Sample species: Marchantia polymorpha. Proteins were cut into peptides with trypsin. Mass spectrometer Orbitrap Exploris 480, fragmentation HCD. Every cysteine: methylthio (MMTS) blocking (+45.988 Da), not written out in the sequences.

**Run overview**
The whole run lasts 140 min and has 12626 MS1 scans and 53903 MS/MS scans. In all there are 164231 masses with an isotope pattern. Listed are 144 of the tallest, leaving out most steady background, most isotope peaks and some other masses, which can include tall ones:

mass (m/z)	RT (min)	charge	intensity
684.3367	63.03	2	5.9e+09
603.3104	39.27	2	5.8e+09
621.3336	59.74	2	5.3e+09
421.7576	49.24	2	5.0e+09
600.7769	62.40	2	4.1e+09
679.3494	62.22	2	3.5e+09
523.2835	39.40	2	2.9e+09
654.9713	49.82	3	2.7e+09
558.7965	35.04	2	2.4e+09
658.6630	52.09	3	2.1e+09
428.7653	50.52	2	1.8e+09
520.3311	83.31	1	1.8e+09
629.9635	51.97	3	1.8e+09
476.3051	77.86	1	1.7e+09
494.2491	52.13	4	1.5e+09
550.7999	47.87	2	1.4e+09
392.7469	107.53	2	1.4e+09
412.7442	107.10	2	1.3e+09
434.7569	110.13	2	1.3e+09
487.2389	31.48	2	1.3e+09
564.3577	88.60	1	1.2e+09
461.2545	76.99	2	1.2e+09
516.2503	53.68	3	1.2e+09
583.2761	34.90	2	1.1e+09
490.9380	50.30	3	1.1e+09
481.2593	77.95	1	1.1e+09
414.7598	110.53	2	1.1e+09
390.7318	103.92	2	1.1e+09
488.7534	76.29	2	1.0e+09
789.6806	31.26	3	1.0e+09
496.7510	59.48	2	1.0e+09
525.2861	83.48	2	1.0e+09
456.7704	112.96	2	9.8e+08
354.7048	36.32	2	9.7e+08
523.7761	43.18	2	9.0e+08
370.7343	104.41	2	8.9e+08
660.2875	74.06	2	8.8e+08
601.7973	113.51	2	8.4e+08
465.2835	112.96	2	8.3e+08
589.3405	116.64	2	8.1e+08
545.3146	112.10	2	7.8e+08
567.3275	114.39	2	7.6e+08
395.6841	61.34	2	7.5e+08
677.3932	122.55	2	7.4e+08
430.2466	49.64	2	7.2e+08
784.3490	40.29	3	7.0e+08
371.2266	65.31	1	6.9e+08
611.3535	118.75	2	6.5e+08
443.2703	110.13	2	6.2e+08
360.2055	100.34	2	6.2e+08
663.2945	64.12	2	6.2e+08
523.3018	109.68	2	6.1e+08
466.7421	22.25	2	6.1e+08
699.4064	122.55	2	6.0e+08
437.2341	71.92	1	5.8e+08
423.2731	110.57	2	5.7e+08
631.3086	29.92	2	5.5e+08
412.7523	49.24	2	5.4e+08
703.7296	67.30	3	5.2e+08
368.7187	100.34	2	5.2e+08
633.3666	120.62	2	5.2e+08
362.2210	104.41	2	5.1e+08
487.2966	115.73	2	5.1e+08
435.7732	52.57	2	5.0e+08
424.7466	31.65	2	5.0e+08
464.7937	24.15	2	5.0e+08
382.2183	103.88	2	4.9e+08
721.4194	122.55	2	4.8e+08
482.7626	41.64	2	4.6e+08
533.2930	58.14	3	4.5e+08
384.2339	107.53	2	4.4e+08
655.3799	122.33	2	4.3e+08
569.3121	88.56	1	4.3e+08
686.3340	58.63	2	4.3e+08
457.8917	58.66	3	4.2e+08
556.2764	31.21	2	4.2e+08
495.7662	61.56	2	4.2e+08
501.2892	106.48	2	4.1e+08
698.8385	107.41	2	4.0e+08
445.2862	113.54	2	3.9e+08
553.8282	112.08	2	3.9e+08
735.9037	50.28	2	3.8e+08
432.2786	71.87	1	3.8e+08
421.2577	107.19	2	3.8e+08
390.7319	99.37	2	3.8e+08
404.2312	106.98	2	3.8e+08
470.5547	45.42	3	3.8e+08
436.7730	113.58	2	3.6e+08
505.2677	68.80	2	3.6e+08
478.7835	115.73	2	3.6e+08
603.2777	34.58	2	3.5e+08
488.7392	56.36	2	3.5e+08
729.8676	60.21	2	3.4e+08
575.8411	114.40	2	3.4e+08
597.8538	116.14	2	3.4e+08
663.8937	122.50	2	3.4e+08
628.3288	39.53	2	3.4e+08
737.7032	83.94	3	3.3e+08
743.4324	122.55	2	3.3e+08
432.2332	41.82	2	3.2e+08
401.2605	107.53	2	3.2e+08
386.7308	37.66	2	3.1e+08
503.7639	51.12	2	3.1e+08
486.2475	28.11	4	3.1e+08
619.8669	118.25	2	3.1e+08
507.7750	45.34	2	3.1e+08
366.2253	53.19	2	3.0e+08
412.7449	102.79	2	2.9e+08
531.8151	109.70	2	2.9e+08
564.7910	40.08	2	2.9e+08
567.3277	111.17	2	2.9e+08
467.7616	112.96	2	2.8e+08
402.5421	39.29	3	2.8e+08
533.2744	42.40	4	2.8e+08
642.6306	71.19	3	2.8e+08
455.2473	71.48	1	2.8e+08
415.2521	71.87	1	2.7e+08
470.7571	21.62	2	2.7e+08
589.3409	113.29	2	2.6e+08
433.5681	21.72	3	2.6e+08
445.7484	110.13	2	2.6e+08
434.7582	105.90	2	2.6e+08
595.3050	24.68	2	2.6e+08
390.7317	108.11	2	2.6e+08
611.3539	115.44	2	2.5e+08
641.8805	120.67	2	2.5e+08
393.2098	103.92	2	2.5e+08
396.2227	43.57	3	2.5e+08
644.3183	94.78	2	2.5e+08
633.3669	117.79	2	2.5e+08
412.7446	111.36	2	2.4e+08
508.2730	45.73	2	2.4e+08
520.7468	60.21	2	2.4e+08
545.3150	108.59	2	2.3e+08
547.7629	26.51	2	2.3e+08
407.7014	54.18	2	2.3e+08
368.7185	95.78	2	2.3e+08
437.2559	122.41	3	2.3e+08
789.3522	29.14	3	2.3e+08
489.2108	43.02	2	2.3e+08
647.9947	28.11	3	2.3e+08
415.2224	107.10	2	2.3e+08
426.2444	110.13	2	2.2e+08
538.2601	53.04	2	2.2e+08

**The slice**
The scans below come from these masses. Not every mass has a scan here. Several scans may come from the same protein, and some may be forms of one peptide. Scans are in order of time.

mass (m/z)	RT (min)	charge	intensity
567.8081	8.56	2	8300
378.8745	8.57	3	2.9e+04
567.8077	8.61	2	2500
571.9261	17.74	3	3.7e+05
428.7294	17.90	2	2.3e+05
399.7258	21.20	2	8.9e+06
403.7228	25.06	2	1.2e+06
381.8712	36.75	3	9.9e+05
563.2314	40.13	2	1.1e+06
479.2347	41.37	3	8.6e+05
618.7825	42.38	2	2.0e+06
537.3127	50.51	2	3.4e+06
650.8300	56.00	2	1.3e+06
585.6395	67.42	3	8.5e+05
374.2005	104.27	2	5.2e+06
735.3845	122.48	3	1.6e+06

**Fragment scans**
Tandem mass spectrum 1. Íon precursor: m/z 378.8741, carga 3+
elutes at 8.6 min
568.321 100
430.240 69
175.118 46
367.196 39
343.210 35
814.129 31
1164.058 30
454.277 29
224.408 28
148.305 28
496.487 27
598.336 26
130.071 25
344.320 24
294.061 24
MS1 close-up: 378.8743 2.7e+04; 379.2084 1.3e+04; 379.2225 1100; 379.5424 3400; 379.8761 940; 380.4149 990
Fragment ions: 175.12 (y1), 343.21 (y3), 430.24 (y4), 454.28 (b4), 568.32 (b5)
Candidates:
1) TRPVNHSPAR [good, 90%]

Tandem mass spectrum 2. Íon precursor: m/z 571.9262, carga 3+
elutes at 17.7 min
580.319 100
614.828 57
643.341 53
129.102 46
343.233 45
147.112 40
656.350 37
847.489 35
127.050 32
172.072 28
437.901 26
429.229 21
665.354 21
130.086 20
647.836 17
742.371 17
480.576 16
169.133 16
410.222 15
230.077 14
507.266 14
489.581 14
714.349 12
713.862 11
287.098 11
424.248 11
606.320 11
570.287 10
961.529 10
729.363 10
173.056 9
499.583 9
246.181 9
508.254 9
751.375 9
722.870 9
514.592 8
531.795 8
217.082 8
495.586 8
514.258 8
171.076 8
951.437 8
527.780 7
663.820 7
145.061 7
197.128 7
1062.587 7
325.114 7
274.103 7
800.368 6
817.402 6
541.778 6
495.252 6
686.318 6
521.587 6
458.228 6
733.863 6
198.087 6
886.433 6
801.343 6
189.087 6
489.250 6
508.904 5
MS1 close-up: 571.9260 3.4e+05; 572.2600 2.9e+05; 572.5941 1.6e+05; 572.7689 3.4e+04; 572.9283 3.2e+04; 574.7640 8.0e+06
Fragment ions: no ion series assigned
Candidates: none found

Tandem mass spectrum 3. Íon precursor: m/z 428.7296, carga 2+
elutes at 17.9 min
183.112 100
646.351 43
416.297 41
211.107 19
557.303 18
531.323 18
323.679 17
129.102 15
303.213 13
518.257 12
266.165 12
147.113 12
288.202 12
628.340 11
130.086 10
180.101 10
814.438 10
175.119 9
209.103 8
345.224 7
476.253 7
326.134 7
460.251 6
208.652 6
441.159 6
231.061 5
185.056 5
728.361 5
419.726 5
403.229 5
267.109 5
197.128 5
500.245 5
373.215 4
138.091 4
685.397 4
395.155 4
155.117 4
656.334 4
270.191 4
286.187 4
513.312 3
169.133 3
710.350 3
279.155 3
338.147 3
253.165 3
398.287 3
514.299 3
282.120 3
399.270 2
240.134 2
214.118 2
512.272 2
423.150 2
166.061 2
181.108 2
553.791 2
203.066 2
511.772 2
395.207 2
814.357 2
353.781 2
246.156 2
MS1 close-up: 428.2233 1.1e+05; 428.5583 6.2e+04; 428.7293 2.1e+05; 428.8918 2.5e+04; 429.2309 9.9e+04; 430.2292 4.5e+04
Fragment ions: 175.12 (y1), 183.11 (a2), 203.07 (internal DD-CO), 211.11 (b2), 231.06 (internal DD), 266.17 (y4++), 286.19 (y2-NH3), 303.21 (y2), 323.68 (y5++), 326.13 (b3), 373.22 (y6++), 398.29 (y3-H2O), 399.27 (y3-NH3), 416.30 (y3), 419.73 (parent-H2O++), 423.15 (b4-H2O), 441.16 (b4), 513.31 (y4-H2O), 514.30 (y4-NH3), 531.32 (y4), 628.34 (y5-H2O), 646.35 (y5)
Candidates:
1) [Gln->pyro-Glu]-QVDDLKR [firm, 98%]
Likely co-fragmented peptide: LM[Oxidation]AHEKPDVAR [z=3] - 246.16 (y2), 345.22 (y3), 460.25 (y4), 557.30 (y5), 685.40 (y6), 814.44 (y7)

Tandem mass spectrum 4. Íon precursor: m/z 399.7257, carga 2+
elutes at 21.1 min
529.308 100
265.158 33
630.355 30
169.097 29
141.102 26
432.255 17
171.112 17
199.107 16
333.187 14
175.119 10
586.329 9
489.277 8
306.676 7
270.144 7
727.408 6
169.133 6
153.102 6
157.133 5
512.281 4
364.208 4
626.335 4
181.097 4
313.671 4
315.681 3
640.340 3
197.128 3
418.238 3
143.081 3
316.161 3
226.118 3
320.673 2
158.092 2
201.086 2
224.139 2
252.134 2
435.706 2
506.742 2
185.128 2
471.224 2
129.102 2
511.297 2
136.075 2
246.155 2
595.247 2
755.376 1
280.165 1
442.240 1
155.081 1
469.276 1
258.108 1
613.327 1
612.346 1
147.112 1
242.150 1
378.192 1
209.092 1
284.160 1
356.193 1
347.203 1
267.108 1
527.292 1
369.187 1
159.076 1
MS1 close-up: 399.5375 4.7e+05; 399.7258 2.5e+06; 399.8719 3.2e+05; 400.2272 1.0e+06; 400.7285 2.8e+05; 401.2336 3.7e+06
Fragment ions: 141.10 (a2), 158.09 (y1-NH3), 159.08 (internal SA), 169.10 (b2), 169.13 (internal PV-CO), 171.11 (internal PT-CO), 175.12 (y1), 181.10 (internal PT-H2O), 197.13 (internal PV), 199.11 (internal PT), 242.15 (a3), 246.16 (y2), 252.13 (b3-H2O), 265.16 (y5++), 270.14 (b3), 284.16 (internal PVS), 306.68 (y6-H2O++), 315.68 (y6++), 316.16 (y3-NH3), 333.19 (y3), 364.21 (y7++), 432.26 (y4), 511.30 (y5-H2O), 512.28 (y5-NH3), 529.31 (y5), 612.35 (y6-H2O), 613.33 (y6-NH3), 630.36 (y6), 727.41 (y7)
Candidates:
1) APTPVSAR [firm, 99%]
Likely co-fragmented peptide: LAAADEHAAATR [z=3] - 185.13 (b2), 347.20 (y3), 418.24 (y4), 489.28 (y5), 626.34 (y6), 755.38 (y7)

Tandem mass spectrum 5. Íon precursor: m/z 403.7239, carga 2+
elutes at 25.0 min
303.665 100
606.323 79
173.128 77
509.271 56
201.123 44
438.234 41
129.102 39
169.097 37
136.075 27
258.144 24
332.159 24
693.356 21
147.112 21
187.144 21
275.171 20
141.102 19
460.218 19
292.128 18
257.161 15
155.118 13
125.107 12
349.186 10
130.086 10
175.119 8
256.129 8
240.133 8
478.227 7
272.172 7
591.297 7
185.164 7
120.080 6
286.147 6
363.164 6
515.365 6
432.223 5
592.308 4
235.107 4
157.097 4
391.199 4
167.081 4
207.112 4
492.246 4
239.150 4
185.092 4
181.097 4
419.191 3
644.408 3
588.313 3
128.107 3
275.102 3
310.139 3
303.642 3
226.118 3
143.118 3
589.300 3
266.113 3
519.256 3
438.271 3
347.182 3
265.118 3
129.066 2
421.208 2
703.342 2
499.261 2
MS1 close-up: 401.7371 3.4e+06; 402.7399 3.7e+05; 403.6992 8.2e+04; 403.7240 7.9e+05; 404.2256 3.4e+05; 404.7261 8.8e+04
Fragment ions: 129.10 (y1-H2O), 130.09 (y1-NH3), 136.08 (immonium Y), 141.10 (internal PA-CO), 147.11 (y1), 157.10 (internal SP-CO), 167.08 (internal SP-H2O), 169.10 (internal PA), 173.13 (a2), 185.09 (internal SP), 201.12 (b2), 207.11 (internal AY-CO), 235.11 (internal AY), 256.13 (internal SPA), 257.16 (y2-H2O), 258.14 (y2-NH3), 275.17 (y2), 292.13 (internal YQ), 303.67 (y5++), 332.16 (internal PAY), 347.18 (y6++), 363.16 (internal AYQ), 419.19 (internal SPAY), 421.21 (y3-NH3), 438.23 (y3), 460.22 (internal PAYQ), 492.25 (y4-NH3), 509.27 (y4), 589.30 (y5-NH3), 606.32 (y5), 693.36 (y6)
Candidates:
1) LSPAYQK [firm, 98%]

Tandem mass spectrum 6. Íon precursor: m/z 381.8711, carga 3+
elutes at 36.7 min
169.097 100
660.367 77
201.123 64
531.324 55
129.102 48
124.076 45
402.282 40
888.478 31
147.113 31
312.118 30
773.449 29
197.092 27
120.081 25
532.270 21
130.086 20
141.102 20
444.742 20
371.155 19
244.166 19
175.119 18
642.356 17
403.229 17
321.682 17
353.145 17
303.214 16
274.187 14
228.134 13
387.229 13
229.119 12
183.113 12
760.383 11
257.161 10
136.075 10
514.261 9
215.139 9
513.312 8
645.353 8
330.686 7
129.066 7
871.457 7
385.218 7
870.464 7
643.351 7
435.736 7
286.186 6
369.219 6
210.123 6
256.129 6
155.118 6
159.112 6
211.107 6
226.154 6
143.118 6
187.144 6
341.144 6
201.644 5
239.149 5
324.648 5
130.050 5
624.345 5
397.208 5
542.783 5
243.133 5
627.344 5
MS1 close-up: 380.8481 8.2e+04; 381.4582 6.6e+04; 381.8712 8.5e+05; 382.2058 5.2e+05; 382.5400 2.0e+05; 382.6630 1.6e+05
Fragment ions: 129.07 (a2), 129.10 (y1-H2O), 130.09 (y1-NH3), 141.10 (internal S[Dehydrated]V-CO), 147.11 (y1), 169.10 (internal S[Dehydrated]V), 201.12 (internal DL-CO), 201.64 (y3++), 215.14 (internal LE-CO), 228.13 (a3), 229.12 (internal DL), 243.13 (internal LE), 256.13 (b3), 257.16 (y4-H2O++), 286.19 (y2-NH3), 303.21 (y2), 321.68 (y5-H2O++), 330.69 (y5++), 353.15 (b4-H2O), 371.16 (b4), 385.22 (internal EVR), 387.23 (y6++), 397.21 (internal S[Dehydrated]VDL), 402.28 (y3), 435.74 (y7-H2O++), 444.74 (y7++), 513.31 (y4-H2O), 514.26 (internal EEVR), 531.32 (y4), 642.36 (y5-H2O), 660.37 (y5), 773.45 (y6), 870.46 (y7-H2O), 871.46 (y7-NH3), 888.48 (y7)
Candidates:
1) SS[Dehydrated]VDLEEVRK [tentative, 45%]
2) S[Dehydrated]SVDLEEVRK [tentative, 40%]

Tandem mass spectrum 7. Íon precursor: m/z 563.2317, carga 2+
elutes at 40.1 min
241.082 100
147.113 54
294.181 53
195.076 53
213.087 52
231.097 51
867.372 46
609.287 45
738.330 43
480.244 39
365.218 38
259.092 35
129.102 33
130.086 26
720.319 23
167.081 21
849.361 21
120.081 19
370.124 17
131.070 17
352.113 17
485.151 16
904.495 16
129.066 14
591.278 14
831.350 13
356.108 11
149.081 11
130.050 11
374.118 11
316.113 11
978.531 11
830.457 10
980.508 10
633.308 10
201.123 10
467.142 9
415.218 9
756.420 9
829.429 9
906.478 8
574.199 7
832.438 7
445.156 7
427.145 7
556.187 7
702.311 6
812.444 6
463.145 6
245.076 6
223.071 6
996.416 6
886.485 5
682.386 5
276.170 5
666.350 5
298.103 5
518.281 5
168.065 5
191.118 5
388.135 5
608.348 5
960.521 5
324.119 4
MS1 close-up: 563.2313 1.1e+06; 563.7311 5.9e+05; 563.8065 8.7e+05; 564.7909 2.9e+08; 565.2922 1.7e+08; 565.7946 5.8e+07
Fragment ions: 120.08 (immonium F), 129.10 (y1-H2O), 130.09 (y1-NH3), 147.11 (y1), 231.10 (a2), 241.08 (b2-H2O), 245.08 (internal ED), 259.09 (b2), 276.17 (y2-H2O), 294.18 (y2), 298.10 (internal EDA-H2O), 316.11 (internal EDA), 356.11 (internal EED-H2O), 365.22 (y3), 370.12 (b3-H2O), 374.12 (internal EED), 388.14 (b3), 445.16 (internal EEDA), 480.24 (y4), 591.28 (y5-H2O), 609.29 (y5), 720.32 (y6-H2O), 738.33 (y6), 849.36 (y7-H2O), 867.37 (y7), 996.42 (y8)
Candidates:
1) EEEEEDAFK [firm, 99%]

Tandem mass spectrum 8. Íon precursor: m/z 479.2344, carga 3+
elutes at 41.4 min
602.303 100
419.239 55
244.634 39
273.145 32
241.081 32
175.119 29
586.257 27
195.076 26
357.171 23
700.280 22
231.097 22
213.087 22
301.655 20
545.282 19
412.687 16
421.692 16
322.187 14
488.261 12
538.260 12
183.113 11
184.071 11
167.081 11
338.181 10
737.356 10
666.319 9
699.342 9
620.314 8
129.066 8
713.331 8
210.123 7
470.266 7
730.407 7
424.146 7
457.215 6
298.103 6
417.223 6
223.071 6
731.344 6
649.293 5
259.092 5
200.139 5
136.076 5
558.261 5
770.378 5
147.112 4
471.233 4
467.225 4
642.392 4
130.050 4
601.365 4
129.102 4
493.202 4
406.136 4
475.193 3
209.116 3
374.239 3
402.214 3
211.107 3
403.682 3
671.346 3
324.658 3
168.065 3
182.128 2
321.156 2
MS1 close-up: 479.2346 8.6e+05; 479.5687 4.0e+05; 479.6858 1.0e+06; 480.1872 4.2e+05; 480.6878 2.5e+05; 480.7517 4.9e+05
Fragment ions: 136.08 (immonium Y), 175.12 (y1), 321.16 (y2-NH3), 324.66 (y5-H2O++), 338.18 (y2), 457.22 (b4), 467.23 (y3), 538.26 (y4), 558.26 (a5), 586.26 (b5), 649.29 (y5-NH3), 666.32 (y5), 671.35 (a6), 699.34 (b6), 737.36 (y6), 770.38 (b7)
Candidates:
1) DRGQELAQAEYR [firm, 99%]

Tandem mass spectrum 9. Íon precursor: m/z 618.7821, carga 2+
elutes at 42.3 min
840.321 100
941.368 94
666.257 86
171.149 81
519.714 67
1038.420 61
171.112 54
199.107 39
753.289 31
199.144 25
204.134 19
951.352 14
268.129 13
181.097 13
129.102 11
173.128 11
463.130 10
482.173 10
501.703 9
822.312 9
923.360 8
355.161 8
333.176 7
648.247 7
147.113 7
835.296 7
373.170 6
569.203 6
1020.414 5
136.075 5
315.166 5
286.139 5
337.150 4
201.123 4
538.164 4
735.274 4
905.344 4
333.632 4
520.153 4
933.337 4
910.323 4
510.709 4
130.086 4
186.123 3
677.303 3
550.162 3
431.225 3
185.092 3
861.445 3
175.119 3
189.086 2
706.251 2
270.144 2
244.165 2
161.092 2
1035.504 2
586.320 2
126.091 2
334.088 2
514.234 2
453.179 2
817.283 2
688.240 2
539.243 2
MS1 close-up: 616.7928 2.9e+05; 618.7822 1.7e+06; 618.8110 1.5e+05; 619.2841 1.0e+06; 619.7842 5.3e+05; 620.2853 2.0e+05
Fragment ions: 129.10 (y1-H2O), 130.09 (y1-NH3), 147.11 (y1), 161.09 (internal TS-CO), 171.11 (internal PT-CO), 171.15 (a2), 181.10 (internal PT-H2O), 185.09 (internal SP), 186.12 (y2-H2O), 189.09 (internal TS), 199.11 (internal PT), 199.14 (b2), 204.13 (y2), 268.13 (internal PTS-H2O), 286.14 (internal PTS), 315.17 (y3-H2O), 333.18 (y3), 333.63 (y6++), 334.09 (internal PSC), 373.17 (internal PTSS), 463.13 (internal PSCE), 482.17 (y4), 510.71 (y10-H2O++), 519.71 (y10++), 520.15 (internal PSCEG), 569.20 (y5), 648.25 (y6-H2O), 666.26 (y6), 735.27 (y7-H2O), 753.29 (y7), 822.31 (y8-H2O), 840.32 (y8), 923.36 (y9-H2O), 941.37 (y9), 1020.41 (y10-H2O), 1038.42 (y10)
Candidates:
1) VVPTSSPSCEGK [firm, 99%]

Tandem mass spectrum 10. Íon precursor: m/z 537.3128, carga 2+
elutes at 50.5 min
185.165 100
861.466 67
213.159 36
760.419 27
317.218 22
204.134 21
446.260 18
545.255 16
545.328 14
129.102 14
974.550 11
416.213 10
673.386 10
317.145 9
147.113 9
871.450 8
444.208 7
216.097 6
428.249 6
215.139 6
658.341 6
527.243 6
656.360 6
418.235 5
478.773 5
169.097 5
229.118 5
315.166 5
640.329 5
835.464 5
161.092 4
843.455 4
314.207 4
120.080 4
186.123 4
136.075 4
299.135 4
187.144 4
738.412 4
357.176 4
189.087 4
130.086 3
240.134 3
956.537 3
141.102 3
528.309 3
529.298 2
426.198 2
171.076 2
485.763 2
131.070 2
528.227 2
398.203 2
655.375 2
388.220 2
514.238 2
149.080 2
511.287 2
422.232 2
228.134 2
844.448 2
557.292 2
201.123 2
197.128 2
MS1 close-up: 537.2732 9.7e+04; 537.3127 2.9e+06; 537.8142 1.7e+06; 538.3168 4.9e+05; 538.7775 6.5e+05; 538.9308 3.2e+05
Fragment ions: 129.10 (y1-H2O), 130.09 (y1-NH3), 147.11 (y1), 161.09 (internal TS-CO), 171.08 (internal TS-H2O), 185.17 (a2), 186.12 (y2-H2O), 187.14 (internal LT-CO), 189.09 (internal TS), 197.13 (internal LT-H2O), 201.12 (internal VE-CO), 204.13 (y2), 213.16 (b2), 215.14 (internal LT), 216.10 (internal SQ), 228.13 (internal QV), 229.12 (internal VE), 299.14 (internal TSQ-H2O), 314.21 (b3), 315.17 (internal SQV), 317.15 (internal TSQ), 317.22 (y3), 357.18 (internal QVE), 416.21 (internal TSQV), 422.23 (y8-H2O++), 428.25 (y4-H2O), 444.21 (internal SQVE), 446.26 (y4), 478.77 (y9-H2O++), 511.29 (b5-H2O), 528.31 (parent-H2O++), 529.30 (b5), 545.33 (y5), 655.38 (y6-H2O), 656.36 (y6-NH3), 673.39 (y6), 760.42 (y7), 843.46 (y8-H2O), 861.47 (y8), 956.54 (y9-H2O), 974.55 (y9)
Candidates:
1) VLTSQVEIGK [firm, 99%]

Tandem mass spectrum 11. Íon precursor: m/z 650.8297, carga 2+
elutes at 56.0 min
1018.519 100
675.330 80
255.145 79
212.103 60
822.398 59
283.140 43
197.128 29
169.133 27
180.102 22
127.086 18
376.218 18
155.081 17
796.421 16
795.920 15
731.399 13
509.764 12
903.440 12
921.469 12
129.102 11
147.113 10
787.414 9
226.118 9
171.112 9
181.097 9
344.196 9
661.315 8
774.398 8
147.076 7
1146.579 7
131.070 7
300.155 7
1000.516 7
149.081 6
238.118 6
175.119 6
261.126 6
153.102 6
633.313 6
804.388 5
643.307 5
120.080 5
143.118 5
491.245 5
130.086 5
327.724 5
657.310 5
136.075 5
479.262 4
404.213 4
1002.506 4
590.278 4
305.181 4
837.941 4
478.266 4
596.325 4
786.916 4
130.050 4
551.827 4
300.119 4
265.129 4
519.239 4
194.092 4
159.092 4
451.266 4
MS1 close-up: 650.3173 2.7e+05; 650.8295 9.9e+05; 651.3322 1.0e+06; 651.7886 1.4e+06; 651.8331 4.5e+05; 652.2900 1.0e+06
Fragment ions: 120.08 (immonium F), 127.09 (a2), 129.10 (y1-H2O), 130.09 (y1-NH3), 147.11 (y1), 155.08 (b2), 169.13 (internal PV-CO), 194.09 (b3-H2O), 197.13 (internal PV), 212.10 (b3), 226.12 (internal PGA), 255.15 (a4), 265.13 (b4-H2O), 283.14 (b4), 300.12 (internal PSD), 305.18 (y3), 344.20 (internal PVF), 376.22 (y4), 451.27 (a6), 479.26 (b6), 491.25 (y5), 509.76 (y10++), 643.31 (internal PVFPSD), 675.33 (y7), 804.39 (y8-H2O), 822.40 (y8), 921.47 (y9), 1000.52 (y10-H2O), 1018.52 (y10), 1146.58 (y12)
Candidates:
1) GPGAPVFPSDAGTK [firm, 99%]

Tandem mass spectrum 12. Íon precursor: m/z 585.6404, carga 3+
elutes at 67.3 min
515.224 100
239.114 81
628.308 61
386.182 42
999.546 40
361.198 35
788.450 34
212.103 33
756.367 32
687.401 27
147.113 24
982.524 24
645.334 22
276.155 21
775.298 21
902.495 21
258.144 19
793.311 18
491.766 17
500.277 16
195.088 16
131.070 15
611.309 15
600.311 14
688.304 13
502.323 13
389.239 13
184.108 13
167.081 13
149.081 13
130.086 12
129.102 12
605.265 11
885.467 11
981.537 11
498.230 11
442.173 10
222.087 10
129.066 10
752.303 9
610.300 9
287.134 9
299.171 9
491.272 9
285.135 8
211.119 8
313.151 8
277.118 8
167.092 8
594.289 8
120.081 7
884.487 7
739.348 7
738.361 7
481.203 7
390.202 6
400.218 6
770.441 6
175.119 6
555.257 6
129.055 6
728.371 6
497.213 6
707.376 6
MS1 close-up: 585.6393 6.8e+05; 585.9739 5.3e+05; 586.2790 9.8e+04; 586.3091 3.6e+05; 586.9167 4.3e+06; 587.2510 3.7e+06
Fragment ions: 120.08 (immonium F), 129.10 (y1-H2O), 130.09 (y1-NH3), 147.11 (y1), 184.11 (internal PN-CO), 211.12 (a2), 212.10 (internal PN), 239.11 (b2), 258.14 (y2-H2O), 276.16 (y2), 277.12 (internal FE), 285.14 (internal HF), 287.13 (internal TGQ), 299.17 (internal GQL), 313.15 (internal PNT), 386.18 (b3), 389.24 (y3), 390.20 (internal FEL), 400.22 (internal TGQL), 491.27 (y9-H2O++), 491.77 (y9-NH3++), 497.21 (b4-H2O), 498.23 (internal PNTGQ), 500.28 (y9++), 502.32 (y4), 515.22 (b4), 600.31 (a5), 610.30 (b5-H2O), 628.31 (b5), 687.40 (y6), 728.37 (a6), 738.36 (b6-H2O), 756.37 (b6), 770.44 (y7-H2O), 788.45 (y7), 884.49 (y8-H2O), 885.47 (y8-NH3), 902.50 (y8), 981.54 (y9-H2O), 982.52 (y9-NH3), 999.55 (y9)
Candidates:
1) THFELQPNTGQLIEK [firm, 99%]

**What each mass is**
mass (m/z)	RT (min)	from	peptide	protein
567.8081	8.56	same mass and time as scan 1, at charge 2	TRPVNHSPAR	ABC transporter domain-containing protein (A0A176VRX5)
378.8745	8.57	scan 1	TRPVNHSPAR	ABC transporter domain-containing protein (A0A176VRX5)
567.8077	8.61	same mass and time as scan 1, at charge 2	TRPVNHSPAR	ABC transporter domain-containing protein (A0A176VRX5)
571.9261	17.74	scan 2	no label	-
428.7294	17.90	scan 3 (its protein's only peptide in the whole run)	[Gln->pyro-Glu]-QVDDLKR	Xyloglucan endotransglucosylase/hydrolase (A0A176VZD1) (rests on one peptide)
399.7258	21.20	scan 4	APTPVSAR	Remorin C-terminal domain-containing protein (A0A2R6WCS5)
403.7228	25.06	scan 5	LSPAYQK	Uncharacterized protein (A0AAF6ASA7)
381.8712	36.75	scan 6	SS[Dehydrated]VDLEEVRK (site uncertain)	Remorin C-terminal domain-containing protein (A0A2R6WCS5)
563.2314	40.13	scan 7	EEEEEDAFK	Remorin C-terminal domain-containing protein (A0A2R6WCS5)
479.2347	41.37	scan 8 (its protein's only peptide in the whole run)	DRGQELAQAEYR	Transmembrane protein (A0A176VN80) (rests on one peptide)
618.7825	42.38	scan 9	VVPTSSPSCEGK	Remorin C-terminal domain-containing protein (A0A2R6WCS5)
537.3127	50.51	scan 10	VLTSQVEIGK	ABC transporter domain-containing protein (A0A176VRX5)
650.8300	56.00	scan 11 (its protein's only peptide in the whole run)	GPGAPVFPSDAGTK	TLC domain-containing protein (A0A176VLH3) (rests on one peptide)
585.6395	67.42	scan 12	THFELQPNTGQLIEK	Uncharacterized protein (A0AAF6ASA7)
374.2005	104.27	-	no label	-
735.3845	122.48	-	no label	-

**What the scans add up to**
- Scans 1 and 10: 2 peptides of ABC transporter domain-containing protein (AXG93_4316s1010, A0A176VRX5). These scans cover residues 2-11 and 701-710 of its 711 residues.
- Scans 4, 6, 7 and 9: 4 peptides of Remorin C-terminal domain-containing protein (MARPO_0109s0057, A0A2R6WCS5). These scans cover residues 659-666, 684-695, 737-745 and 749-758 of its 873 residues.
- Scans 5 and 12: 2 peptides of Uncharacterized protein (Mp_1g20470, A0AAF6ASA7). These scans cover residues 811-817 and 824-838 of its 874 residues.